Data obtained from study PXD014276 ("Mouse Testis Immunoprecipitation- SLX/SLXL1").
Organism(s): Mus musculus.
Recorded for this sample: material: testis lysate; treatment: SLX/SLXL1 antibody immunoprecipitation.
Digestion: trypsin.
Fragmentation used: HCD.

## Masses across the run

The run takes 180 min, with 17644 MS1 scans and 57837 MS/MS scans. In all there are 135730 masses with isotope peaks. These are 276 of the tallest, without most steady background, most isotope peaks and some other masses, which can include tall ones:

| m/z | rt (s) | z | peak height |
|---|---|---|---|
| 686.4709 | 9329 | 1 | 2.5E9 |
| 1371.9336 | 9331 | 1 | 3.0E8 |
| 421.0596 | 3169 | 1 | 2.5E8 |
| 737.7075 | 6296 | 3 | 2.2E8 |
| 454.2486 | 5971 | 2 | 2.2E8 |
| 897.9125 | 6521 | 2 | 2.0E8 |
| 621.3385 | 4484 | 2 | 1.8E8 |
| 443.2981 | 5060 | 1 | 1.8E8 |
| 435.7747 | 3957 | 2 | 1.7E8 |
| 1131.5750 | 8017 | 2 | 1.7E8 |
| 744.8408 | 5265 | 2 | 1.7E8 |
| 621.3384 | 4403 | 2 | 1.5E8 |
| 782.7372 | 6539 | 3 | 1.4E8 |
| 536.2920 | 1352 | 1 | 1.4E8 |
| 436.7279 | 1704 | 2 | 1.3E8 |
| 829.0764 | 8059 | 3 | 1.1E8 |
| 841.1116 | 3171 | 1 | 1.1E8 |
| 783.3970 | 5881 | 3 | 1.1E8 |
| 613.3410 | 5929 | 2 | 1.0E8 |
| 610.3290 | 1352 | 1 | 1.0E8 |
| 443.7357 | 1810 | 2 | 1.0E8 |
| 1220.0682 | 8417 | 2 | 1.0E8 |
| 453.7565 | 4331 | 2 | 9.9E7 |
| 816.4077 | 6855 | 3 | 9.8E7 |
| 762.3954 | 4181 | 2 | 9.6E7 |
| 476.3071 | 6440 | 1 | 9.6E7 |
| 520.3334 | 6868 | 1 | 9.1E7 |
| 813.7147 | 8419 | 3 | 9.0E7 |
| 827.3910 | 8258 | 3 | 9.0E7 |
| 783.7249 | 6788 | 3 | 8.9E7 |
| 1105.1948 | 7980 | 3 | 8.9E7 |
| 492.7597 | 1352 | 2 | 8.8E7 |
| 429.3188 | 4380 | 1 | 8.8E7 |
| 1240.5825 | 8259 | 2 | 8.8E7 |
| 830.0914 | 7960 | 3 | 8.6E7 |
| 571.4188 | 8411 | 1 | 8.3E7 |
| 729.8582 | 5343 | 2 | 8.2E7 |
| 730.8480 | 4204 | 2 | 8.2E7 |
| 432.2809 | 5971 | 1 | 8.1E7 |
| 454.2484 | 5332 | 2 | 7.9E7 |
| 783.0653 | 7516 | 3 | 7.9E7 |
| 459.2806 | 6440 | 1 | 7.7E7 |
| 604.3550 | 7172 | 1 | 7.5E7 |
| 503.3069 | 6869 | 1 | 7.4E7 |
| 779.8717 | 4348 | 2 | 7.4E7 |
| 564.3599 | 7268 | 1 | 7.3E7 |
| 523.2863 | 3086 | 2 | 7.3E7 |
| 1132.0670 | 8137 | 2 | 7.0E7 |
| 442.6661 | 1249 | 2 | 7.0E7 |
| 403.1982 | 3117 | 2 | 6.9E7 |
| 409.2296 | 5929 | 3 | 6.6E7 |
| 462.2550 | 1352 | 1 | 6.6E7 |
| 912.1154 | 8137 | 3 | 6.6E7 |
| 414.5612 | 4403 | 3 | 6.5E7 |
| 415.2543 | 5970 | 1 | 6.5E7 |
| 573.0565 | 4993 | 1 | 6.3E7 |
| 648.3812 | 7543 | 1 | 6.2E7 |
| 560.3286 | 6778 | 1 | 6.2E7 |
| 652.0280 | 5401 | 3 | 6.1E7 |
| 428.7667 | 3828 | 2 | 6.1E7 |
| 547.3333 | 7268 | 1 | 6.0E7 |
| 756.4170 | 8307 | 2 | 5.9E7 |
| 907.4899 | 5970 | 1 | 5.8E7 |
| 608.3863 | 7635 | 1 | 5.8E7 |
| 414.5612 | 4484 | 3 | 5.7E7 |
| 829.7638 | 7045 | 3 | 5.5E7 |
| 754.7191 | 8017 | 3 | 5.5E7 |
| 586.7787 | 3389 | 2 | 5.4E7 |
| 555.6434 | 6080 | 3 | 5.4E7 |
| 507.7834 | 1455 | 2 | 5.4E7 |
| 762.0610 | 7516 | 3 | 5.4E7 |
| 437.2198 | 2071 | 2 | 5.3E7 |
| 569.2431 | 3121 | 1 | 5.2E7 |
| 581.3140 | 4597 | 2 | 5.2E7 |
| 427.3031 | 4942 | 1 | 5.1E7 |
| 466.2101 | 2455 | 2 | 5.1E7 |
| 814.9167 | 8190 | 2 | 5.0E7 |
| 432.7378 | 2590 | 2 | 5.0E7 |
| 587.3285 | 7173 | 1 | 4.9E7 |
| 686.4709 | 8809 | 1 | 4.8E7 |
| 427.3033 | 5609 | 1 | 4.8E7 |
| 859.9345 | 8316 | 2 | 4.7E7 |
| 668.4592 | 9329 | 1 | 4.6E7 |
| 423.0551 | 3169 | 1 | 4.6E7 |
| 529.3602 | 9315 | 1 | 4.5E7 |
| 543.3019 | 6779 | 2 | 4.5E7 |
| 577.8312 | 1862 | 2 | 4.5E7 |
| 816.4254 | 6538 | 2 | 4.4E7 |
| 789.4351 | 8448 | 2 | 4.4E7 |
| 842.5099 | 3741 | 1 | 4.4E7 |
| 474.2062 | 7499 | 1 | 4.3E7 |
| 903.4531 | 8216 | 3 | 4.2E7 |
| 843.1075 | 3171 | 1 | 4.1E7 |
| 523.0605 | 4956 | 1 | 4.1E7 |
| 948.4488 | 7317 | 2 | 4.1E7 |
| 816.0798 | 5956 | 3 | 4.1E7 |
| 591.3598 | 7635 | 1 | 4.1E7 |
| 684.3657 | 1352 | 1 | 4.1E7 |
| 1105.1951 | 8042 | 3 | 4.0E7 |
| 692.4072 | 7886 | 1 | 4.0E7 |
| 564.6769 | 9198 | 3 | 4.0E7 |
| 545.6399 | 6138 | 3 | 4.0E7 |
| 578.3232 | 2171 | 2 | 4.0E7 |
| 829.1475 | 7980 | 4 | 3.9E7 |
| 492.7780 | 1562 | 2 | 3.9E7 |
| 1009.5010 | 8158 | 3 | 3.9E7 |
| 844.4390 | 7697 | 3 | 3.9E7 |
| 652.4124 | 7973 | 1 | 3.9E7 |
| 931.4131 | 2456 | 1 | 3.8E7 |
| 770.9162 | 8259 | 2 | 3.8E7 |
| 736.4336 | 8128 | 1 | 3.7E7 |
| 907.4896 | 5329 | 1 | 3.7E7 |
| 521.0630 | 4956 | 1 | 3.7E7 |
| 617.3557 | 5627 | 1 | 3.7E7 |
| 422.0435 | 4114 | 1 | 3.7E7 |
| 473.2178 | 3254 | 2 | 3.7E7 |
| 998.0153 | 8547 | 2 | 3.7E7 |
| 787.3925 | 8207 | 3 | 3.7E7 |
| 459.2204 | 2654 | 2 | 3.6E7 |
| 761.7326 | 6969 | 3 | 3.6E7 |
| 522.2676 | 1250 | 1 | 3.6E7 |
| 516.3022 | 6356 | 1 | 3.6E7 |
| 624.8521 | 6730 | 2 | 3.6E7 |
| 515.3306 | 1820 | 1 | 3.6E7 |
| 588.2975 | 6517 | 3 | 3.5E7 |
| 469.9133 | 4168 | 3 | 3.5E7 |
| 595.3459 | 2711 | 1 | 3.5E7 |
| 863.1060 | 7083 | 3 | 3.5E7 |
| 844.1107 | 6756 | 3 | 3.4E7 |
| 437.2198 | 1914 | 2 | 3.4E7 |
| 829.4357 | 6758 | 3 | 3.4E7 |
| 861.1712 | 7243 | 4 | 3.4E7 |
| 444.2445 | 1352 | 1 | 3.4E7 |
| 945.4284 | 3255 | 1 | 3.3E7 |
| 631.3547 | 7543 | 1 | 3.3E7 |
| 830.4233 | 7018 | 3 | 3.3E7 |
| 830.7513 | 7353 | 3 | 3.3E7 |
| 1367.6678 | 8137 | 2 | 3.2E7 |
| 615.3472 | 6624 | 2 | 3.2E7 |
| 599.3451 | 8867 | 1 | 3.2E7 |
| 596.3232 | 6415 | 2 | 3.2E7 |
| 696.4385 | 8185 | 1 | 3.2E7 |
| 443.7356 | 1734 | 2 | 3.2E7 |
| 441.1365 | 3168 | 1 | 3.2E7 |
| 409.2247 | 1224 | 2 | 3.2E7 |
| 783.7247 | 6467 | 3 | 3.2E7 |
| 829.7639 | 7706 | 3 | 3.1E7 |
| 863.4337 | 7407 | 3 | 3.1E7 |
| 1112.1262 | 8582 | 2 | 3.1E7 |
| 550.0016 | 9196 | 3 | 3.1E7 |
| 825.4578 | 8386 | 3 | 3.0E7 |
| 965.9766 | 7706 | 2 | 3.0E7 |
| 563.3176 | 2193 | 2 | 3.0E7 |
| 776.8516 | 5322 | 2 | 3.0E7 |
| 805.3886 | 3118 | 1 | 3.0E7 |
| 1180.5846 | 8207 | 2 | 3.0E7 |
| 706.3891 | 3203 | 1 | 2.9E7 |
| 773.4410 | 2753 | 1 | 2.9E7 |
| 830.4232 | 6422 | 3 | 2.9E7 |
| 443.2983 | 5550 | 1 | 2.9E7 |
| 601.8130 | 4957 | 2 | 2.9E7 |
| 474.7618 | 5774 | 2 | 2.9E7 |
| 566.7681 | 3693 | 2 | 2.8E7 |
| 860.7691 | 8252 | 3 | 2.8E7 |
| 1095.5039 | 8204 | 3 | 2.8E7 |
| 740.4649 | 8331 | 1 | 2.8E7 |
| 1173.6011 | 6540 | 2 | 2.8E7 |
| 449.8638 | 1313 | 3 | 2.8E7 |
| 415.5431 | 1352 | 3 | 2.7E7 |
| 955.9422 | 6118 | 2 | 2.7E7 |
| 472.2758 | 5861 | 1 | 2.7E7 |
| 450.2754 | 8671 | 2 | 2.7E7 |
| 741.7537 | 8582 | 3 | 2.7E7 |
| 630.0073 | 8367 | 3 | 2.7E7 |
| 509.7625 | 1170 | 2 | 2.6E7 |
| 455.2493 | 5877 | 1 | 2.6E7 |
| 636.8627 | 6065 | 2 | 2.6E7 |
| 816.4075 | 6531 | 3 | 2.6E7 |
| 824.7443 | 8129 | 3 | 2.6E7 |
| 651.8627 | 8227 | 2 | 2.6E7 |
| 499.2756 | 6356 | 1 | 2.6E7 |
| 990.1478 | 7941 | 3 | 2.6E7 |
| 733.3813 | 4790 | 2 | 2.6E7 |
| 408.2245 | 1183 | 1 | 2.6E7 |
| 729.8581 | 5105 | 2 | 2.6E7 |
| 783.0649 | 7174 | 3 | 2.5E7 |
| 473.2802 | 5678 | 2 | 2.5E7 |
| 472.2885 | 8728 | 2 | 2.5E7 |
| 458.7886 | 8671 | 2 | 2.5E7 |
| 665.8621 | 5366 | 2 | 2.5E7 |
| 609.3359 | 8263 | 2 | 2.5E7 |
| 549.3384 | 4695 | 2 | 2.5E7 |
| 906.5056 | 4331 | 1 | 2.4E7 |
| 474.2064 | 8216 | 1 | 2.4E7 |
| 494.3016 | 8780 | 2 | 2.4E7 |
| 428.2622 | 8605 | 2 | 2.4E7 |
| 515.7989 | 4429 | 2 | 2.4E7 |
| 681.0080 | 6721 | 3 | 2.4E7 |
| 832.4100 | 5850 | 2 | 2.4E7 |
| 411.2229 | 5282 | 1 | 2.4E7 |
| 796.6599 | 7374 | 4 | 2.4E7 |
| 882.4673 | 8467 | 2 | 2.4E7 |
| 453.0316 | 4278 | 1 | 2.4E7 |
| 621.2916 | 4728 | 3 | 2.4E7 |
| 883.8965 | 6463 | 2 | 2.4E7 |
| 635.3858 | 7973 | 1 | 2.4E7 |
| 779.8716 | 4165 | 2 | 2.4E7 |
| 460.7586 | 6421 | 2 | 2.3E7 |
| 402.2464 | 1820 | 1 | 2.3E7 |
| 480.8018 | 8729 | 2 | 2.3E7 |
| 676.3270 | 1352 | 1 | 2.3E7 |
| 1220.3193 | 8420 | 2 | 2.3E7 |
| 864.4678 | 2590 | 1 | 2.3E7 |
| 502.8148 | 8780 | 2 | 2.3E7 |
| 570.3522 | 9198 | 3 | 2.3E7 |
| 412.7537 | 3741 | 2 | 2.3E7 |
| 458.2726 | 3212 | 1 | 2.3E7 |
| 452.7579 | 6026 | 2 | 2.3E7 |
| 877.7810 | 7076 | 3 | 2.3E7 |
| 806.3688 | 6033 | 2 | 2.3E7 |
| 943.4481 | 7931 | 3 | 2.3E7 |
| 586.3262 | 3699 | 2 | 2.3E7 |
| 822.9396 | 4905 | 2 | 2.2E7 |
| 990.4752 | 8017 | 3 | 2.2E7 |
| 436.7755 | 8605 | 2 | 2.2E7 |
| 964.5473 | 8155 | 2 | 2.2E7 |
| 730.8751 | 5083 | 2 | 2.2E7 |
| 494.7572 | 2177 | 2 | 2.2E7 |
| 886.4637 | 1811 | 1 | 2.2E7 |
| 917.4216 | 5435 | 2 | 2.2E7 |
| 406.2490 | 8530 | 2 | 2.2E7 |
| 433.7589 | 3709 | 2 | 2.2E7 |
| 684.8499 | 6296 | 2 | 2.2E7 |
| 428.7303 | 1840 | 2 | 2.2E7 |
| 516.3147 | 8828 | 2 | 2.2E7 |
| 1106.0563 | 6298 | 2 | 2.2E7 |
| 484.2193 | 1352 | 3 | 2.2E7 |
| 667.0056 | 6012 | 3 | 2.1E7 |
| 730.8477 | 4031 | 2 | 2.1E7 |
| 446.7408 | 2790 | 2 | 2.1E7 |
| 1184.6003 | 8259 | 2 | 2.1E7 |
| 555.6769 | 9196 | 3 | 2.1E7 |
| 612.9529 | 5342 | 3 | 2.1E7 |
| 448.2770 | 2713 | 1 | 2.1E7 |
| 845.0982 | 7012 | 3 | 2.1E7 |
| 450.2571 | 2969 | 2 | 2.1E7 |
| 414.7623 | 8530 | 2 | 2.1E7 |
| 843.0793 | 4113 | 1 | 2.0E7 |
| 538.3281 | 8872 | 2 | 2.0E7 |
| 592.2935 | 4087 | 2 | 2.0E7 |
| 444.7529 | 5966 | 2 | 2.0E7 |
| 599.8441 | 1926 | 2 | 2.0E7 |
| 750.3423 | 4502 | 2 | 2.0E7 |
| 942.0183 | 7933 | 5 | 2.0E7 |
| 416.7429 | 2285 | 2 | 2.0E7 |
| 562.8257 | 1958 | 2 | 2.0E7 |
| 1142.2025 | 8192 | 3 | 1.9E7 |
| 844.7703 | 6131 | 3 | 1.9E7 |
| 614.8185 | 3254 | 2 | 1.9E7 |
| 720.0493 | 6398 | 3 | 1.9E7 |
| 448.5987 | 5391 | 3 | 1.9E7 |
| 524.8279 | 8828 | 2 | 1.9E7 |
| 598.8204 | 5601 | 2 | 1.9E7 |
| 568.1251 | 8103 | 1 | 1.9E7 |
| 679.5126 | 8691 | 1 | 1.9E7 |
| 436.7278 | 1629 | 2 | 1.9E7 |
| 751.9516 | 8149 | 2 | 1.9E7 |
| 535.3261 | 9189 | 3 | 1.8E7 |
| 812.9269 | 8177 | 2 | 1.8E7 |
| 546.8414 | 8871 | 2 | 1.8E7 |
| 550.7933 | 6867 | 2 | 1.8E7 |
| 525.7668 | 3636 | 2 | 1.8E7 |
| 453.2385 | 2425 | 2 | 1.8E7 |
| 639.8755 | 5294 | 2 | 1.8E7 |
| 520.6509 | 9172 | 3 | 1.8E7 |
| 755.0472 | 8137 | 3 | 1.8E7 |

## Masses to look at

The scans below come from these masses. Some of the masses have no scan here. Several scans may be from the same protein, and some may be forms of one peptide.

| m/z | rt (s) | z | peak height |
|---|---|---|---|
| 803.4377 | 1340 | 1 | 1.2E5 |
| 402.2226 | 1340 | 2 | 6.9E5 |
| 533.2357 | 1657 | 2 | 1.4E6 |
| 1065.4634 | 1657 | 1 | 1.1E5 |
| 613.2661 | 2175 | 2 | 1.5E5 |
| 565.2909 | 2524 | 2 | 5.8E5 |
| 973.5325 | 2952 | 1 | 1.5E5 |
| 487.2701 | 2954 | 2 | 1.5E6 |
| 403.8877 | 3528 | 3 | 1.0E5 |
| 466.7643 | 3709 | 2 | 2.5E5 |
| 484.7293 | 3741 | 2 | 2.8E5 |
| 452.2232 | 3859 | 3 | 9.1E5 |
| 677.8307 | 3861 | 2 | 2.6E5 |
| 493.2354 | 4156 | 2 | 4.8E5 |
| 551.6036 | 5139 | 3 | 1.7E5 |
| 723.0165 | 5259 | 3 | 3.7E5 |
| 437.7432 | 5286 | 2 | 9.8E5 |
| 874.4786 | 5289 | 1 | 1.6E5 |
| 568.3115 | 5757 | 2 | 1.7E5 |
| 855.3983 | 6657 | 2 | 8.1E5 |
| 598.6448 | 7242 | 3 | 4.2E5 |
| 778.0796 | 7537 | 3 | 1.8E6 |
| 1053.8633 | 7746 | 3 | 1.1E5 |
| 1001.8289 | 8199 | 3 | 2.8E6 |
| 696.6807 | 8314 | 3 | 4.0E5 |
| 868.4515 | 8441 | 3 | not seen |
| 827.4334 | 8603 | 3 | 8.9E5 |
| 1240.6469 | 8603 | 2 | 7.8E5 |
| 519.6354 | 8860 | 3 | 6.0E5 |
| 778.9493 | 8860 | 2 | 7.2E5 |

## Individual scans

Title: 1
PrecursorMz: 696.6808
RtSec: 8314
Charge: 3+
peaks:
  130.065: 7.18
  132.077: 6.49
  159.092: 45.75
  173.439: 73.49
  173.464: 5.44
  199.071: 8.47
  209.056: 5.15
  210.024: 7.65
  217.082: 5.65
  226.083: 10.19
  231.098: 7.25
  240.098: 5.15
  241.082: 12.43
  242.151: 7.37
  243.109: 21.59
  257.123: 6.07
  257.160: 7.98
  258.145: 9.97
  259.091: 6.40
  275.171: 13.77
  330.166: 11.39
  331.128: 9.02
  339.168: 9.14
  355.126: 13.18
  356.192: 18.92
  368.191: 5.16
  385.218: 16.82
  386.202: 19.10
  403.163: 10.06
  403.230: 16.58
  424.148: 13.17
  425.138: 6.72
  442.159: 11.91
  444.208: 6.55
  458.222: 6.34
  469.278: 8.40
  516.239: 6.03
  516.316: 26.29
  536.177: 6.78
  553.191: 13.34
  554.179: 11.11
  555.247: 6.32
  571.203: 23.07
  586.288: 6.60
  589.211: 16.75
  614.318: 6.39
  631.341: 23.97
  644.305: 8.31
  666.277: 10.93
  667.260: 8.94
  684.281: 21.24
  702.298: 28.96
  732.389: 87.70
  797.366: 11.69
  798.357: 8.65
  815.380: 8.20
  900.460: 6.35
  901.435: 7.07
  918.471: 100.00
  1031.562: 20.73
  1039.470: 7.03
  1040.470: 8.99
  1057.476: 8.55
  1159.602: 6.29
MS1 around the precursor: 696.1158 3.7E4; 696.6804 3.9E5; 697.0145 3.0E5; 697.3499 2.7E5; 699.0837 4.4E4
Proposed sequence: EENSELINQLWTDIQQK (very strong)
Identified fragments: 159.092 immonium W, 199.071 SE-H2O internal, 217.082 SE internal, 231.098 a(2), 241.082 b(2)-H2O, 242.151 QL internal, 243.109 NQ internal, 257.123 QQ internal, 257.160 y(2)-H2O, 258.145 y(2)-NH3, 259.091 b(2), 275.171 y(2), 330.166 SEL internal, 331.128 ENS internal, 355.126 b(3)-H2O, 356.192 INQ internal, 385.218 y(3)-H2O, 386.202 y(3)-NH3, 403.163 WTD internal, 403.230 y(3), 442.159 b(4)-H2O, 444.208 NSEL internal, 458.222 TDIQ internal, 469.278 LINQ internal, 516.316 y(4), 571.203 b(5)-H2O, 589.211 b(5), 614.318 y(5)-NH3, 631.341 y(5), 684.281 b(6)-H2O, 702.298 b(6), 732.389 y(6), 797.366 b(7)-H2O, 798.357 b(7)-NH3, 815.380 b(7), 900.460 y(7)-H2O, 901.435 y(7)-NH3, 918.471 y(7), 1031.562 y(8), 1039.470 b(9)-H2O, 1040.470 b(9)-NH3, 1057.476 b(9), 1159.602 y(9)

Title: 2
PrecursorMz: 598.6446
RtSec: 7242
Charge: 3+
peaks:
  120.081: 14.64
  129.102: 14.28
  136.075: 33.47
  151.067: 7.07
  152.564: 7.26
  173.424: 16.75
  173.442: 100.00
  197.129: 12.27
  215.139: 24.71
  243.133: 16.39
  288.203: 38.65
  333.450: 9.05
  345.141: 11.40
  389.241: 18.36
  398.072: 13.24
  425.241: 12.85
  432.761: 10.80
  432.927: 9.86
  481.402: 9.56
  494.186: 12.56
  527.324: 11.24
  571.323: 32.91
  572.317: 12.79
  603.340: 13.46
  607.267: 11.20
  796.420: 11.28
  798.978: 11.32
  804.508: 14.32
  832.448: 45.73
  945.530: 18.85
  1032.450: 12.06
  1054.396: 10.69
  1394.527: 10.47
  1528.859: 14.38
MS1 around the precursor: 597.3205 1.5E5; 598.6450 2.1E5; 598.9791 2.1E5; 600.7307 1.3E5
Proposed sequence: EILSDQYLTQDVLEK (strong)
Identified fragments: 129.102 y(1)-H2O, 136.075 immonium Y, 215.139 a(2), 243.133 b(2), 345.141 TQD internal, 389.241 y(3), 425.241 b(4)-H2O, 603.340 y(5), 832.448 y(7), 945.530 y(8)

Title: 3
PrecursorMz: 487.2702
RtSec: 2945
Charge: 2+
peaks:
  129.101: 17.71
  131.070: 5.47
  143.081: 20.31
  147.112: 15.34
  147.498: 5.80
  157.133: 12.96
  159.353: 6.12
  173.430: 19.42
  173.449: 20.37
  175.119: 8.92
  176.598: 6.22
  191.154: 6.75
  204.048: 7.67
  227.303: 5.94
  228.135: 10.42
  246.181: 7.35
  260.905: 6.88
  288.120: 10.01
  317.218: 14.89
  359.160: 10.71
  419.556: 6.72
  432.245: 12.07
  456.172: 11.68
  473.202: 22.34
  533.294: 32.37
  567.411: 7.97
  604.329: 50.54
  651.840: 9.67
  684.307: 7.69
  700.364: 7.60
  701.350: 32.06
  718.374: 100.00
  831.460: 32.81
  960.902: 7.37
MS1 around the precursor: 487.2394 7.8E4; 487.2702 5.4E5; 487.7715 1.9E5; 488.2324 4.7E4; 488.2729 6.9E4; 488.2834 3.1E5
Proposed sequence: AALNATDAVK (very strong)
Identified fragments: 129.101 y(1)-H2O, 143.081 b(2), 147.112 y(1), 228.135 LN internal, 246.181 y(2), 288.120 ATD internal, 317.218 y(3), 432.245 y(4), 533.294 y(5), 604.329 y(6), 700.364 y(7)-H2O, 701.350 y(7)-NH3, 718.374 y(7), 831.460 y(8)

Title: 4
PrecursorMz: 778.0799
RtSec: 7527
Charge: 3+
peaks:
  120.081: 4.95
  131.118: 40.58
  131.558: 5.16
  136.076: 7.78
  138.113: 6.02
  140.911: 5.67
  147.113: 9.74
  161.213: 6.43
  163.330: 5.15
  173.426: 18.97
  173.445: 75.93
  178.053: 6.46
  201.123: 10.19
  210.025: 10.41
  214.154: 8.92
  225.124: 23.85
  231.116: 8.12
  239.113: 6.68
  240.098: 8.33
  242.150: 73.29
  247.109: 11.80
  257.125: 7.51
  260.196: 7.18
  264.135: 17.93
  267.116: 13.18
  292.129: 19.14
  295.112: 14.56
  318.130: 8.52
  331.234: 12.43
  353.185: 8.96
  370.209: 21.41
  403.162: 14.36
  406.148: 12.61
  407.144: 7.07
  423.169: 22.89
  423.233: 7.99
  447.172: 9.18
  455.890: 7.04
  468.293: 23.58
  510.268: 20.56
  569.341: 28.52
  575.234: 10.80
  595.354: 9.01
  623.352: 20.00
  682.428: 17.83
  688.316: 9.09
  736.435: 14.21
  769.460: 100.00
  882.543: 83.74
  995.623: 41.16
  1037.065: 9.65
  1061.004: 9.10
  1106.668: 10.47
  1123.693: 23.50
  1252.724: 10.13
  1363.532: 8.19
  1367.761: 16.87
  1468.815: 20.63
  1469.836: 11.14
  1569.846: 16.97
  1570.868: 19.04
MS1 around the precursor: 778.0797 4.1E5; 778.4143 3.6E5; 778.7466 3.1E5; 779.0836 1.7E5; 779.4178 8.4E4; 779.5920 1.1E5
Proposed sequence: LQQYMVTTDEQLISLTHAIK (very strong)
Identified fragments: 136.076 immonium Y, 147.113 y(1), 201.123 VT internal, 214.154 a(2), 225.124 b(2)-NH3, 231.116 MV internal, 239.113 TH internal, 242.150 b(2), 257.125 QQ internal, 260.196 y(2), 264.135 QY-CO internal, 267.116 YM-CO internal, 292.129 QY internal, 295.112 YM internal, 318.130 TTD internal, 331.234 y(3), 353.185 b(3)-NH3, 370.209 b(3), 423.169 QYM internal, 423.233 LTHA internal, 447.172 TTDE internal, 468.293 y(4), 569.341 y(5), 682.428 y(6), 769.460 y(7), 882.543 y(8), 995.623 y(9), 1106.668 y(10)-NH3, 1123.693 y(10), 1252.724 y(11), 1367.761 y(12), 1468.815 y(13), 1569.846 y(14)

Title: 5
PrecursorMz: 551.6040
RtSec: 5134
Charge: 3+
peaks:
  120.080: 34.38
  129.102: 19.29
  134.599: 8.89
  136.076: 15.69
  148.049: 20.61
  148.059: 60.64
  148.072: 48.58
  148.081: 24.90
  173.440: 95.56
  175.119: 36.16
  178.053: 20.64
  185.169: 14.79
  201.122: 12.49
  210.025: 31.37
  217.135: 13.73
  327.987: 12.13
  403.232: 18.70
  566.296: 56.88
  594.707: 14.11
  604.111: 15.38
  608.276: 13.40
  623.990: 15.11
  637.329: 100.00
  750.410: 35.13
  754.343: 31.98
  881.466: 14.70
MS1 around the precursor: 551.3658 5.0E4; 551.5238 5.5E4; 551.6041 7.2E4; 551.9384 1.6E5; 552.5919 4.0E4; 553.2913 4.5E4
Proposed sequence: EQEKEQMLAYLDR (very strong)
Identified fragments: 136.076 immonium Y, 175.119 y(1), 403.232 y(3), 566.296 y(4), 637.329 y(5), 750.410 y(6), 754.343 b(6)-H2O, 881.466 y(7)

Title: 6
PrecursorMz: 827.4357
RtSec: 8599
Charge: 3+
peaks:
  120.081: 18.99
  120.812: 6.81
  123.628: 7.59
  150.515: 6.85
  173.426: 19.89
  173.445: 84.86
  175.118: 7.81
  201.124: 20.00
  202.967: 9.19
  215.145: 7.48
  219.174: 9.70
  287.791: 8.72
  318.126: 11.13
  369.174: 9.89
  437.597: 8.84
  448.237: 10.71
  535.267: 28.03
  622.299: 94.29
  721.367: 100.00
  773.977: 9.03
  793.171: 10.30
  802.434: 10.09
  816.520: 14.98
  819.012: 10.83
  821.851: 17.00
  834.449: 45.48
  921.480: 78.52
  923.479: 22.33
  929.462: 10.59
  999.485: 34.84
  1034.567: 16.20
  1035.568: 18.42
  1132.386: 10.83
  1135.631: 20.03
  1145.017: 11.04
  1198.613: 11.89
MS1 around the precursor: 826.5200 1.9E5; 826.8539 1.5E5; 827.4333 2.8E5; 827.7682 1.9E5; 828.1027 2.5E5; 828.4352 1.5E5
Proposed sequence: EVTGLQGGQGLTGFTLSLVSSLC(cam)R (strong)
Identified fragments: 120.081 immonium F, 175.118 y(1), 201.124 a(2), 318.126 y(2)-NH3, 369.174 b(4)-H2O, 448.237 y(3), 535.267 y(4), 622.299 y(5), 721.367 y(6), 834.449 y(7), 921.480 y(8), 1034.567 y(9), 1035.568 y(9) M+1, 1135.631 y(10), 1198.613 b(13)

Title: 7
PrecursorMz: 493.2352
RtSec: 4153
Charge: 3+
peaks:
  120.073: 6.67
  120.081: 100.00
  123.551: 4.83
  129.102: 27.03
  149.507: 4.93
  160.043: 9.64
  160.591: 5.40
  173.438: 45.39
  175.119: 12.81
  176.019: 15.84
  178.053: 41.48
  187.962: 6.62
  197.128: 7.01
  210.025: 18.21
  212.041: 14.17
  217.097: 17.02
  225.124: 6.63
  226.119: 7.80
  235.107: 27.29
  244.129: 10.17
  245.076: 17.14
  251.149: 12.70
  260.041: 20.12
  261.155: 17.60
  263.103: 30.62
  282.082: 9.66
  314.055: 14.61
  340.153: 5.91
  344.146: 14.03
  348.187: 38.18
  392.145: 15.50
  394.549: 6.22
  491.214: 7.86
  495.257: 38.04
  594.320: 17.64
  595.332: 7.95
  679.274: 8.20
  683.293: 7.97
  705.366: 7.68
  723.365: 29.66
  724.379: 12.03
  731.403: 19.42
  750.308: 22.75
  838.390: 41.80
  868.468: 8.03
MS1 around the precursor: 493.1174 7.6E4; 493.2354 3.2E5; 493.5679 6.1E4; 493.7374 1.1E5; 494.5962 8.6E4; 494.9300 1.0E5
Proposed sequence: no reliable match
A peptide near this m/z would explain some peaks: FDEVFSNK [z=2] - 261.155 y(2), 263.103 b(2), 348.187 y(3), 392.145 b(3), 491.214 b(4), 495.257 y(4), 723.365 y(6), 838.390 y(7)

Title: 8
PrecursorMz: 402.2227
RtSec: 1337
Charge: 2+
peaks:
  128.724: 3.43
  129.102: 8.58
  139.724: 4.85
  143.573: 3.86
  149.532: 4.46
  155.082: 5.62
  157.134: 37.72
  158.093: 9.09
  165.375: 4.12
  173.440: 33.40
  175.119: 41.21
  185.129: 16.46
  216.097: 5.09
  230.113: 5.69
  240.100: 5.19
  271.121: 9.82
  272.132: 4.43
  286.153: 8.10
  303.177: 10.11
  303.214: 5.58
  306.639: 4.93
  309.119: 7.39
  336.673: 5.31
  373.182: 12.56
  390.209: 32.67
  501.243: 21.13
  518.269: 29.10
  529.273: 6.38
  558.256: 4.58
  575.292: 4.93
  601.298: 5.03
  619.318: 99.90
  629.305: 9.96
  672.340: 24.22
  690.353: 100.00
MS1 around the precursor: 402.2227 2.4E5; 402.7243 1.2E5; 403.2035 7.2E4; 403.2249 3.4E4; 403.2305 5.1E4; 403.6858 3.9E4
Proposed sequence: IATQSQR (very strong)
Identified fragments: 157.134 a(2), 158.093 y(1)-NH3, 175.119 y(1), 185.129 b(2), 216.097 QS internal, 230.113 TQ internal, 286.153 y(2)-NH3, 303.177 y(2), 336.673 y(6)-H2O^2, 373.182 y(3)-NH3, 390.209 y(3), 501.243 y(4)-NH3, 518.269 y(4), 619.318 y(5), 672.340 y(6)-H2O, 690.353 y(6)

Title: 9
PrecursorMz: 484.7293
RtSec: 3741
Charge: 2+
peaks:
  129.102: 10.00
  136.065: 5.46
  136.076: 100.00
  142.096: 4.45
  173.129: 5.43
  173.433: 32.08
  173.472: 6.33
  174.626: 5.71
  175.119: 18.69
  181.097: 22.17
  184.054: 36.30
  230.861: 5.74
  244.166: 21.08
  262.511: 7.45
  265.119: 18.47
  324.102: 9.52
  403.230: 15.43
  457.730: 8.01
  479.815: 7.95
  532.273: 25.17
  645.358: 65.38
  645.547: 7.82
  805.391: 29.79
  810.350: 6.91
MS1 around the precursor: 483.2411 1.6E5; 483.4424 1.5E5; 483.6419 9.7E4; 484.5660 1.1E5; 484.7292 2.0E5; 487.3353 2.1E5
Proposed sequence: YC(cam)IEVER (very strong)
Identified fragments: 136.076 immonium Y, 175.119 y(1), 324.102 b(2), 403.230 y(3), 532.273 y(4), 645.358 y(5), 805.391 y(6)

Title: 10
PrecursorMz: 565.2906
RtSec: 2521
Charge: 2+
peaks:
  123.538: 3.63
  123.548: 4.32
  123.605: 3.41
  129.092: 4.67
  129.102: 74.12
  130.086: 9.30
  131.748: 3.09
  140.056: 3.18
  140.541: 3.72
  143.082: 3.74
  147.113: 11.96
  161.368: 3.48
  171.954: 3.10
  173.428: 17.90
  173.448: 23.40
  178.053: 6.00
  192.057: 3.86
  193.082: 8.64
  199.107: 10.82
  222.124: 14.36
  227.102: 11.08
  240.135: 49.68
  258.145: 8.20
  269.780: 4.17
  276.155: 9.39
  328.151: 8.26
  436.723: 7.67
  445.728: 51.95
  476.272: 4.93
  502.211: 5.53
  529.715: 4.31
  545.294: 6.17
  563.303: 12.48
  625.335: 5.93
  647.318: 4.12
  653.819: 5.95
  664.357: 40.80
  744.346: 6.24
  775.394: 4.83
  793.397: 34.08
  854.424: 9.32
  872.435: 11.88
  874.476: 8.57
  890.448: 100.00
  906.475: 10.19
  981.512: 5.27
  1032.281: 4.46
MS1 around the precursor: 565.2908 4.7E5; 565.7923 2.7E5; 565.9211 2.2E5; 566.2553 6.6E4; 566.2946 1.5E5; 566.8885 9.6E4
Proposed sequence: (pyro)-QKPETSSLEK (very strong)
Identified fragments: 129.102 y(1)-H2O, 130.086 y(1)-NH3, 147.113 y(1), 199.107 PE-CO internal, 222.124 b(2)-H2O, 227.102 PE internal, 240.135 b(2), 258.145 y(2)-H2O, 276.155 y(2), 328.151 PET internal, 436.723 y(8)-H2O^2, 445.728 y(8)^2, 476.272 y(4), 502.211 PETSS internal, 545.294 y(5)-H2O, 563.303 y(5), 647.318 y(6)-NH3, 664.357 y(6), 793.397 y(7), 854.424 b(8), 872.435 y(8)-H2O, 890.448 y(8)

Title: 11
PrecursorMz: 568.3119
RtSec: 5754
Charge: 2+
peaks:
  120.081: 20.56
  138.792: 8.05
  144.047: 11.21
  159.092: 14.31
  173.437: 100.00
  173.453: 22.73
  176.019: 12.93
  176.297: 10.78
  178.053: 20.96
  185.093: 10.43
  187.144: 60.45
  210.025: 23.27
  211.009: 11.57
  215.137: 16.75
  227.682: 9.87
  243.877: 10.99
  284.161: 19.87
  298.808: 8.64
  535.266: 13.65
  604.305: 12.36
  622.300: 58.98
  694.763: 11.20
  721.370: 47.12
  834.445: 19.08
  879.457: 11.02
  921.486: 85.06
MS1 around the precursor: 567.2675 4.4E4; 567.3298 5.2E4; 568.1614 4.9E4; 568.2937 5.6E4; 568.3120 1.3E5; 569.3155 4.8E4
Compared with scan 6, the neutral mass is about 1344.68 Da lighter. Shared peaks include that scan's y(4), y(5), y(6), y(7) and y(8).
Proposed sequence: TLSLVSSLC(cam)R (very strong)
Identified fragments: 187.144 a(2), 215.137 b(2), 284.161 b(3)-H2O, 535.266 y(4), 622.300 y(5), 721.370 y(6), 834.445 y(7), 921.486 y(8)

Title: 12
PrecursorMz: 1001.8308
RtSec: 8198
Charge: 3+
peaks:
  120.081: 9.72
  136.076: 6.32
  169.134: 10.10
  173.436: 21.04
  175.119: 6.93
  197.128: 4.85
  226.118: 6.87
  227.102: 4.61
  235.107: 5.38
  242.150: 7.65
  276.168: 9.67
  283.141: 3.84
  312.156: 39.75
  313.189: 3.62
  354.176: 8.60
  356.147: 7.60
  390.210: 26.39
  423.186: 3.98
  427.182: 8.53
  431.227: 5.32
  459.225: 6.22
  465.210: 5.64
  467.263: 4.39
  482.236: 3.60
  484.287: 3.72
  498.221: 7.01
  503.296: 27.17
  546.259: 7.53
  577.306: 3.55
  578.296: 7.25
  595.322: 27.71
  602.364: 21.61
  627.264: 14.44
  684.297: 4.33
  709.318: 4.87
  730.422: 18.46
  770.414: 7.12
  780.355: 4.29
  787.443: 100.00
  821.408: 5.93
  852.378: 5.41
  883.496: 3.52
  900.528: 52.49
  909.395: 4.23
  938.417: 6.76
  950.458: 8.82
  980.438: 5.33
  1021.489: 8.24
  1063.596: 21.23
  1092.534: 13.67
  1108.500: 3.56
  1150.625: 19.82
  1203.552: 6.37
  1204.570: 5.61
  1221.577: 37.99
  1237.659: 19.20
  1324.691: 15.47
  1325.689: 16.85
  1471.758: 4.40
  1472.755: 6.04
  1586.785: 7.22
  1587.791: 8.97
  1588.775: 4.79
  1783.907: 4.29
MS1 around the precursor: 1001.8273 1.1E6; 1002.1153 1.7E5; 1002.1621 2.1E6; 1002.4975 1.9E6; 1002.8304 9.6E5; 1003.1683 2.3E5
Proposed sequence: IQAGPQPEEAAEPVDFSSSYLGQVLNTR (very strong)
Identified fragments: 120.081 immonium F, 136.076 immonium Y, 169.134 PV-CO internal, 175.119 y(1), 197.128 PV internal, 226.118 PQ internal, 227.102 PE internal, 235.107 FS internal, 242.150 b(2), 276.168 y(2), 283.141 GPQ internal, 312.156 PVD internal, 313.189 b(3), 354.176 QAGP internal, 356.147 PEE internal, 390.210 y(3), 427.182 PEEA internal, 459.225 PVDF internal, 467.263 b(5), 498.221 PEEAA internal, 503.296 y(4), 546.259 PVDFS internal, 577.306 b(6)-H2O, 578.296 b(6)-NH3, 595.322 b(6), 602.364 y(5), 627.264 PEEAAE internal, 730.422 y(6), 770.414 y(7)-NH3, 787.443 y(7), 883.496 y(8)-NH3, 900.528 y(8), 950.458 b(9), 1021.489 b(10), 1063.596 y(9), 1092.534 b(11), 1150.625 y(10), 1221.577 b(12), 1237.659 y(11), 1324.691 y(12), 1325.689 y(12) M+1, 1471.758 y(13), 1472.755 y(13) M+1, 1586.785 y(14), 1587.791 y(14) M+1

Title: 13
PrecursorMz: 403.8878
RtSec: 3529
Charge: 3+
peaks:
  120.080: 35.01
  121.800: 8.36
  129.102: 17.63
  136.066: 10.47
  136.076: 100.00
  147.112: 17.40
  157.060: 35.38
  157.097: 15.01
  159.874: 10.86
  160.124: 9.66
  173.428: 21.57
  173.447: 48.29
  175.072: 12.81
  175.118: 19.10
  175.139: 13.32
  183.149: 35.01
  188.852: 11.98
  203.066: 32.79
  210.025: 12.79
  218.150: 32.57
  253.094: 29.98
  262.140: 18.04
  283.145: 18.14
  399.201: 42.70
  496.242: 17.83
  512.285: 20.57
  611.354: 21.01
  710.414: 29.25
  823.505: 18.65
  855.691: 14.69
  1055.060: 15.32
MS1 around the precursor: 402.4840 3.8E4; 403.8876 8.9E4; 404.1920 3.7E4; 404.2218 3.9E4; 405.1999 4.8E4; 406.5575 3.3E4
Proposed sequence: SDSPIVVIHDK (very strong)
Identified fragments: 129.102 y(1)-H2O, 147.112 y(1), 175.072 a(2), 203.066 b(2), 262.140 y(2), 399.201 y(3), 512.285 y(4), 611.354 y(5), 710.414 y(6), 823.505 y(7)

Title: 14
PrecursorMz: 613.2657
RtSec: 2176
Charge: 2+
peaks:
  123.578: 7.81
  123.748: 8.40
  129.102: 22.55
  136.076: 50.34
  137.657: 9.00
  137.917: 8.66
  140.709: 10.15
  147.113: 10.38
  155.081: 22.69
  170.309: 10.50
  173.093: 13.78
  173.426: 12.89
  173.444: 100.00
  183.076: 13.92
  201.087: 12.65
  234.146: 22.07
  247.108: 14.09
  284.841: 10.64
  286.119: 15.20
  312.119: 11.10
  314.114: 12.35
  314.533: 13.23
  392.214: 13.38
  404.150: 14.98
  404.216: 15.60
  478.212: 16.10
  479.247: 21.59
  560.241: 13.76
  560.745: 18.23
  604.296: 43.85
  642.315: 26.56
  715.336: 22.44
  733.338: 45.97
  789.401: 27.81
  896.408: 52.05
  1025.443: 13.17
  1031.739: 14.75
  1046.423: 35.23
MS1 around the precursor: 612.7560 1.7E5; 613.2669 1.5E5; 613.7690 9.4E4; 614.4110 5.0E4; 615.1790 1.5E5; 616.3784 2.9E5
Proposed sequence: EAEYEAEQEK (very strong)
Identified fragments: 129.102 y(1)-H2O, 136.076 immonium Y, 147.113 y(1), 173.093 a(2), 183.076 b(2)-H2O, 201.087 b(2), 312.119 b(3)-H2O, 404.216 y(3), 604.296 y(5), 715.336 y(6)-H2O, 733.338 y(6), 896.408 y(7), 1025.443 y(8)

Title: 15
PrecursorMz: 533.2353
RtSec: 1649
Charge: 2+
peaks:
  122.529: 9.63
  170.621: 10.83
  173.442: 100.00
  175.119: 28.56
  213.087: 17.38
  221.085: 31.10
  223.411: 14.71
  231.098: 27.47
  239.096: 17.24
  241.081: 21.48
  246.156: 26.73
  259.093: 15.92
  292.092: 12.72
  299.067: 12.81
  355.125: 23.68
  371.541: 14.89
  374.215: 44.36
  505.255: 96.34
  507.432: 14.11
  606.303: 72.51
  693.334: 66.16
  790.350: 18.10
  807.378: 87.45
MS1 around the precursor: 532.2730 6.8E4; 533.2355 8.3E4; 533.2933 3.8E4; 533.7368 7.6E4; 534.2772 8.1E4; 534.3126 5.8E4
Proposed sequence: EENSTMQAR (very strong)
Identified fragments: 175.119 y(1), 231.098 a(2), 241.081 b(2)-H2O, 246.156 y(2), 259.093 b(2), 355.125 b(3)-H2O, 374.215 y(3), 505.255 y(4), 606.303 y(5), 693.334 y(6), 790.350 y(7)-NH3, 807.378 y(7)

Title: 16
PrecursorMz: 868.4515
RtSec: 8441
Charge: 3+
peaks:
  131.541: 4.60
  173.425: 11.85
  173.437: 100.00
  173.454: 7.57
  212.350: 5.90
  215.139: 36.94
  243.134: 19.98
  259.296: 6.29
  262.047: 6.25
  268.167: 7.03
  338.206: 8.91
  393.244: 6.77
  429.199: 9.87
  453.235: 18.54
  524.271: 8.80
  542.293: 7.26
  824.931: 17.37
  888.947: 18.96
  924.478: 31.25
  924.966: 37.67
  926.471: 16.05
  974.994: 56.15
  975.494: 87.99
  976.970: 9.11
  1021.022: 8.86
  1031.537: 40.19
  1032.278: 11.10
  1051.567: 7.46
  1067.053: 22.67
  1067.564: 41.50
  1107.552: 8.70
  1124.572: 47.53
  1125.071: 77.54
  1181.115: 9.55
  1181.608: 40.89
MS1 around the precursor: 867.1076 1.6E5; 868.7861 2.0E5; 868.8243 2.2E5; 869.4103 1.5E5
Proposed sequence: ELIDALTAEILSLREENSTMQAR (strong)
Identified fragments: 215.139 a(2), 243.134 b(2), 338.206 b(3)-H2O, 453.235 b(4)-H2O, 524.271 b(5)-H2O, 542.293 b(5), 888.947 y(15)^2, 924.478 y(16)^2, 974.994 y(17)^2, 975.494 y(17)^2 M+1, 1031.537 y(18)^2, 1051.567 b(10)-H2O, 1067.053 y(19)^2, 1124.572 y(20)^2, 1125.071 y(20)^2 M+1, 1181.115 y(21)^2

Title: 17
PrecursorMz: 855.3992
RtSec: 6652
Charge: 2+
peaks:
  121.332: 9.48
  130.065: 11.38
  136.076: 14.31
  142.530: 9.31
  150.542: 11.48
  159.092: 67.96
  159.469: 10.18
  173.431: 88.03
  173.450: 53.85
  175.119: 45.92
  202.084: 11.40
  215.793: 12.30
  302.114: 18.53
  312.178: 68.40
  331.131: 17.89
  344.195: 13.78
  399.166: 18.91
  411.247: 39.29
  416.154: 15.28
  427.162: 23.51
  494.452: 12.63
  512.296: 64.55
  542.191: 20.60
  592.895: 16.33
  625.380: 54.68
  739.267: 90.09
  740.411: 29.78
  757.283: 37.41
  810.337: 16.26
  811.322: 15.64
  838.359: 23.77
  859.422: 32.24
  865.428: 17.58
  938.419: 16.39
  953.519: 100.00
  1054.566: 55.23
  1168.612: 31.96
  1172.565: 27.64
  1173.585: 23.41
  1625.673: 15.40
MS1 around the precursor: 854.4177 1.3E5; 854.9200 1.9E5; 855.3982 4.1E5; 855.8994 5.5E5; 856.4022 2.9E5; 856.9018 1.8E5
Proposed sequence: (pyro)-QEWDNTVNDLTVHR (very strong)
Identified fragments: 159.092 immonium W, 175.119 y(1), 302.114 WD internal, 312.178 y(2), 399.166 a(3), 411.247 y(3), 416.154 WDN internal, 427.162 b(3), 512.296 y(4), 542.191 b(4), 625.380 y(5), 739.267 b(6)-H2O, 740.411 y(6), 757.283 b(6), 953.519 y(8), 1054.566 y(9), 1168.612 y(10)

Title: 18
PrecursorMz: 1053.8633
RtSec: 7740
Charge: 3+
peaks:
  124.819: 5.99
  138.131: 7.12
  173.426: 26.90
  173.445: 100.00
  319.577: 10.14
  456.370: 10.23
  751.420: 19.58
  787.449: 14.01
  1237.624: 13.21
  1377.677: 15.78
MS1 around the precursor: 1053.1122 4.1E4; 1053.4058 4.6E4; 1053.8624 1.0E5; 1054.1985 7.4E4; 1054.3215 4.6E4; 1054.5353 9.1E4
Against scan 12, the neutral mass is about 156.10 Da heavier. The peaks in common include scan 12's y(7). Moved by the same mass: scan 12's b(6) to 751.420 (b(7) here), b(12) to 1377.677 (b(13) here).
Proposed sequence: RIQAGPQPEEAAEPVDFSSSYLGQVLNTR (weak)
Identified fragments: 751.420 b(7), 787.449 y(7), 1377.677 b(13)

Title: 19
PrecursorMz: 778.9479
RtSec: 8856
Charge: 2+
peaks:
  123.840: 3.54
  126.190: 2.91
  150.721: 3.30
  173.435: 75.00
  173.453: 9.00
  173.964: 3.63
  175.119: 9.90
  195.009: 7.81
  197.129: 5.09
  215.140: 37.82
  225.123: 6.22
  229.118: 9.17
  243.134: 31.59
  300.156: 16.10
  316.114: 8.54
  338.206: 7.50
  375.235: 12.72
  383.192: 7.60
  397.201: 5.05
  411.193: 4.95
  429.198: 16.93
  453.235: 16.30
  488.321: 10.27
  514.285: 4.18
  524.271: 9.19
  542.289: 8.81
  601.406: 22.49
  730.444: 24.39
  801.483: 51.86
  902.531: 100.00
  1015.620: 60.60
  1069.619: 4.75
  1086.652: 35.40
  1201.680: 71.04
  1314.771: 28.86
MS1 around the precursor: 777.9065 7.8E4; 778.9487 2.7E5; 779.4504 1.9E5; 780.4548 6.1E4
Proposed sequence: ELIDALTAEILSLR (very strong)
Identified fragments: 175.119 y(1), 215.140 a(2), 225.123 b(2)-H2O, 229.118 ID internal, 243.134 b(2), 300.156 IDA internal, 338.206 b(3)-H2O, 375.235 y(3), 453.235 b(4)-H2O, 488.321 y(4), 524.271 b(5)-H2O, 601.406 y(5), 730.444 y(6), 801.483 y(7), 902.531 y(8), 1015.620 y(9), 1069.619 y(10)-NH3, 1086.652 y(10), 1201.680 y(11), 1314.771 y(12)

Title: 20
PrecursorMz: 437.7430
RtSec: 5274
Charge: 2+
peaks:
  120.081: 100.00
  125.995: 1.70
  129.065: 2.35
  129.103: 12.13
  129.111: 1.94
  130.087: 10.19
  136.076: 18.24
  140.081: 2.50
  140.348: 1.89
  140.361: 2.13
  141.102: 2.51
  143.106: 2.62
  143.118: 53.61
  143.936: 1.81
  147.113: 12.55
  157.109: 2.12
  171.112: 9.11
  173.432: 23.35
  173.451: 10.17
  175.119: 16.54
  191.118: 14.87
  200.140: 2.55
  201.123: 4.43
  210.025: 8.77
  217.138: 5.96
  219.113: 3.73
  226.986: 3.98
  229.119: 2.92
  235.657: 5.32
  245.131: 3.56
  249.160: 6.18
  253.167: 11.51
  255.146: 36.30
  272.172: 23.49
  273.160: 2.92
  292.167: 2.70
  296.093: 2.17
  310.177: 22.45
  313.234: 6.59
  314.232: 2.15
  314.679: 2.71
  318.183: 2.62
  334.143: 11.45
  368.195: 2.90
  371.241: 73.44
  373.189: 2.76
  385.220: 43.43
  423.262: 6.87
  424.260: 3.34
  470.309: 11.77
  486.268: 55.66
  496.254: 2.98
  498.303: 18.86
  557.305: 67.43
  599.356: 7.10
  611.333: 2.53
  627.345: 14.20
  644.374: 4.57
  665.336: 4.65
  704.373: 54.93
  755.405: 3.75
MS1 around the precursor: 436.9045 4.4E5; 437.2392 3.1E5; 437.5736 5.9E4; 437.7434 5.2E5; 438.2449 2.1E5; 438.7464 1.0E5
Proposed sequence: GLFADVPR (very strong)
Identified fragments: 120.081 immonium F, 143.118 a(2), 157.109 y(1)-H2O, 171.112 b(2), 175.119 y(1), 191.118 FA-CO internal, 219.113 FA internal, 255.146 y(2)-NH3, 272.172 y(2), 318.183 b(3), 334.143 FAD internal, 371.241 y(3), 486.268 y(4), 557.305 y(5), 704.373 y(6)
Likely also present: LRDLEQMLYK [z=3] - 147.113 y(1), 310.177 y(2), 385.220 b(3), 423.262 y(3), 498.303 b(4), 627.345 b(5), 755.405 b(6)

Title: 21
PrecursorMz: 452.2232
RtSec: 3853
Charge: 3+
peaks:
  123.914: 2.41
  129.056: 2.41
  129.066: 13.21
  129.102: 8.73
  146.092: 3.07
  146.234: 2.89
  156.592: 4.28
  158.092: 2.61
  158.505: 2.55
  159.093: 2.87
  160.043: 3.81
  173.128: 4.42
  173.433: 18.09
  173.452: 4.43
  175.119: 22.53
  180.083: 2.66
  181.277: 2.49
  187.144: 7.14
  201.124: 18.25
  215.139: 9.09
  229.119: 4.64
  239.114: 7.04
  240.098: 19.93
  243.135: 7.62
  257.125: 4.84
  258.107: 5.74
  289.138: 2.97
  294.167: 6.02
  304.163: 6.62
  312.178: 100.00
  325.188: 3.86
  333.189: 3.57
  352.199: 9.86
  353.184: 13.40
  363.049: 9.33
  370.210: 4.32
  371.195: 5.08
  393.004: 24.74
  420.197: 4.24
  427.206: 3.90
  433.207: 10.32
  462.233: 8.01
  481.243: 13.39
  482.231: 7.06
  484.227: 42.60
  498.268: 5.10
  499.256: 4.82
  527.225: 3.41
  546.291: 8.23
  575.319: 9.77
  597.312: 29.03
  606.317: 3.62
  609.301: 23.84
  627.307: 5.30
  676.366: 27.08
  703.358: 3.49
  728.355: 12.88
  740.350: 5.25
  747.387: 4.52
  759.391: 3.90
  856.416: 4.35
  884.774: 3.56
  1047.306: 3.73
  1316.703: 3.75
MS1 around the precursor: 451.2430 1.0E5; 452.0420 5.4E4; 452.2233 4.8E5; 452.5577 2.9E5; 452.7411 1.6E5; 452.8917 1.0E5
Proposed sequence: QQLEQMLGDHR (very strong)
Identified fragments: 156.592 y(2)^2, 158.092 y(1)-NH3, 175.119 y(1), 215.139 LE-CO internal, 239.114 b(2)-H2O, 240.098 b(2)-NH3, 243.135 LE internal, 257.125 b(2), 258.107 EQ internal, 294.167 y(2)-H2O, 312.178 y(2), 352.199 b(3)-H2O, 353.184 b(3)-NH3, 370.210 b(3), 371.195 QLE internal, 420.197 y(7)-NH3^2, 427.206 y(3), 481.243 b(4)-H2O, 484.227 y(4), 499.256 b(4), 597.312 y(5), 609.301 b(5)-H2O, 627.307 b(5), 728.355 y(6), 856.416 y(7)

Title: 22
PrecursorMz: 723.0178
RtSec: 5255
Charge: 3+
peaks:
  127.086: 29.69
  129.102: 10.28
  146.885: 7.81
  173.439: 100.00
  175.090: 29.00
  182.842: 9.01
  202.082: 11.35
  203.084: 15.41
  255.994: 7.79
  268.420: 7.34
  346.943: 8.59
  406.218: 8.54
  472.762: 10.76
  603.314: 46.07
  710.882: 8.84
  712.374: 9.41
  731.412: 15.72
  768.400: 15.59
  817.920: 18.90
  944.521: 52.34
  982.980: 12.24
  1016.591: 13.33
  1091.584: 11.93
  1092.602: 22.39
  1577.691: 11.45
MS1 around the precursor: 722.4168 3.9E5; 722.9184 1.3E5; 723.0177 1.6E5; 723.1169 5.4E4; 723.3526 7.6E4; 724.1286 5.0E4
Proposed sequence: AMNSEVDESLFGGVKPSSQGK (strong)
Identified fragments: 129.102 y(1)-H2O, 175.090 a(2), 202.082 NS internal, 203.084 b(2), 472.762 y(10)^2, 603.314 y(6), 710.882 y(14)^2, 731.412 y(7), 768.400 y(15)^2, 817.920 y(16)^2, 944.521 y(10), 982.980 y(19)^2, 1091.584 y(11)

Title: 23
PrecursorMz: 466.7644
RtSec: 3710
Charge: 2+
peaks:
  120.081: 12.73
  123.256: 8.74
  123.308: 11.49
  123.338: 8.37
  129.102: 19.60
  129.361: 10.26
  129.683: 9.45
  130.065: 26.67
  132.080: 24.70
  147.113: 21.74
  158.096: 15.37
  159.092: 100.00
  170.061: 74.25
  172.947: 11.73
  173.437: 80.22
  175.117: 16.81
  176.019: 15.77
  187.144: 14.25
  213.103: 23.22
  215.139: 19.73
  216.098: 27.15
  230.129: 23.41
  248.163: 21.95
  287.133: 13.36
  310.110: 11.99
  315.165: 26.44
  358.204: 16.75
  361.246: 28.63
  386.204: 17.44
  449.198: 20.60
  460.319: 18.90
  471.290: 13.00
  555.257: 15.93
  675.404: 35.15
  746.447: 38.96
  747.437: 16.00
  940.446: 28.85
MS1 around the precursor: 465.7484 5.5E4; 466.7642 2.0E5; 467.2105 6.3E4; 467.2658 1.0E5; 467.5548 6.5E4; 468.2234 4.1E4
Proposed sequence: WASQVLTK (very strong)
Identified fragments: 129.102 y(1)-H2O, 147.113 y(1), 159.092 immonium W, 230.129 a(2), 248.163 y(2), 315.165 SQV internal, 361.246 y(3), 386.204 ASQV internal, 460.319 y(4), 555.257 b(5)-NH3, 675.404 y(6), 746.447 y(7)

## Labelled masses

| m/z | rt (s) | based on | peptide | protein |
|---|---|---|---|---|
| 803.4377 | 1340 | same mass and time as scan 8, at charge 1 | IATQSQR | Spice1 |
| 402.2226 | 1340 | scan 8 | IATQSQR | Spice1 |
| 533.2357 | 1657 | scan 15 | EENSTMQAR | Spice1 |
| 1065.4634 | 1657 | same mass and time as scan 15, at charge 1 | EENSTMQAR | Spice1 |
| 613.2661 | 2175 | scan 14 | EAEYEAEQEK | Cfap45 |
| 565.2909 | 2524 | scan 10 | (pyro)-QKPETSSLEK | Spice1 |
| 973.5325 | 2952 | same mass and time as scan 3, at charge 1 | AALNATDAVK | Spice1 |
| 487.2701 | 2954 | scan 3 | AALNATDAVK | Spice1 |
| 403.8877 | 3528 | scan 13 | SDSPIVVIHDK | Cfap45 |
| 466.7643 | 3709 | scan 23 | WASQVLTK | Cfap45 |
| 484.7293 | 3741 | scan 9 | YC(cam)IEVER | Cfap45 |
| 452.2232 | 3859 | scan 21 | QQLEQMLGDHR | Spice1 |
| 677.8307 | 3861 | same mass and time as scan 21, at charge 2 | QQLEQMLGDHR | Spice1 |
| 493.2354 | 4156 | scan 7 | unknown | - |
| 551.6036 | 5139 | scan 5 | EQEKEQMLAYLDR | Cfap45 |
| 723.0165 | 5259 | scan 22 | AMNSEVDESLFGGVKPSSQGK | Cfap45 |
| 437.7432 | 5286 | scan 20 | GLFADVPR | Spice1 |
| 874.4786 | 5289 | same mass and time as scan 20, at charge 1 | GLFADVPR | Spice1 |
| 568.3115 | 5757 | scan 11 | TLSLVSSLC(cam)R | Spice1 |
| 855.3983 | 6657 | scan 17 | (pyro)-QEWDNTVNDLTVHR | Spice1 |
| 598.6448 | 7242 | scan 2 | EILSDQYLTQDVLEK | Spice1 |
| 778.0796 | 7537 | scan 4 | LQQYMVTTDEQLISLTHAIK | Spice1 |
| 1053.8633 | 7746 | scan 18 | RIQAGPQPEEAAEPVDFSSSYLGQVLNTR (uncertain) | Spice1, if the peptide is right |
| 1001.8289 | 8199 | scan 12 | IQAGPQPEEAAEPVDFSSSYLGQVLNTR | Spice1 |
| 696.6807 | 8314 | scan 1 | EENSELINQLWTDIQQK | Spice1 |
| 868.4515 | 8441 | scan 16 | ELIDALTAEILSLREENSTMQAR | Spice1 |
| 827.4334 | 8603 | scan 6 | EVTGLQGGQGLTGFTLSLVSSLC(cam)R | Spice1 |
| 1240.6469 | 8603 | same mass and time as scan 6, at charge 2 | EVTGLQGGQGLTGFTLSLVSSLC(cam)R | Spice1 |
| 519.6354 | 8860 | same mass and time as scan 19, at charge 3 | ELIDALTAEILSLR | Spice1 |
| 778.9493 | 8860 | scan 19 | ELIDALTAEILSLR | Spice1 |

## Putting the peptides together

- Scans 1, 2, 3, 4, 6, 8, 10, 11, 12, 15, 16, 17, 19, 20 and 21: 15 peptides of Spindle and centriole-associated protein 1 (Spice1, Q8C804). These scans cover residues 29-42, 79-88, 96-110, 120-127, 212-235, 252-261, 263-290, 357-380 and 400-453 of its 860 residues. Scan 18 may belong here too.
- Scans 5, 9, 13, 14, 22 and 23: 6 peptides of Cilia- and flagella-associated protein 45 (Cfap45, Q9D9U9). These scans cover residues 29-60, 114-121, 280-292, 351-360 and 534-540 of its 551 residues.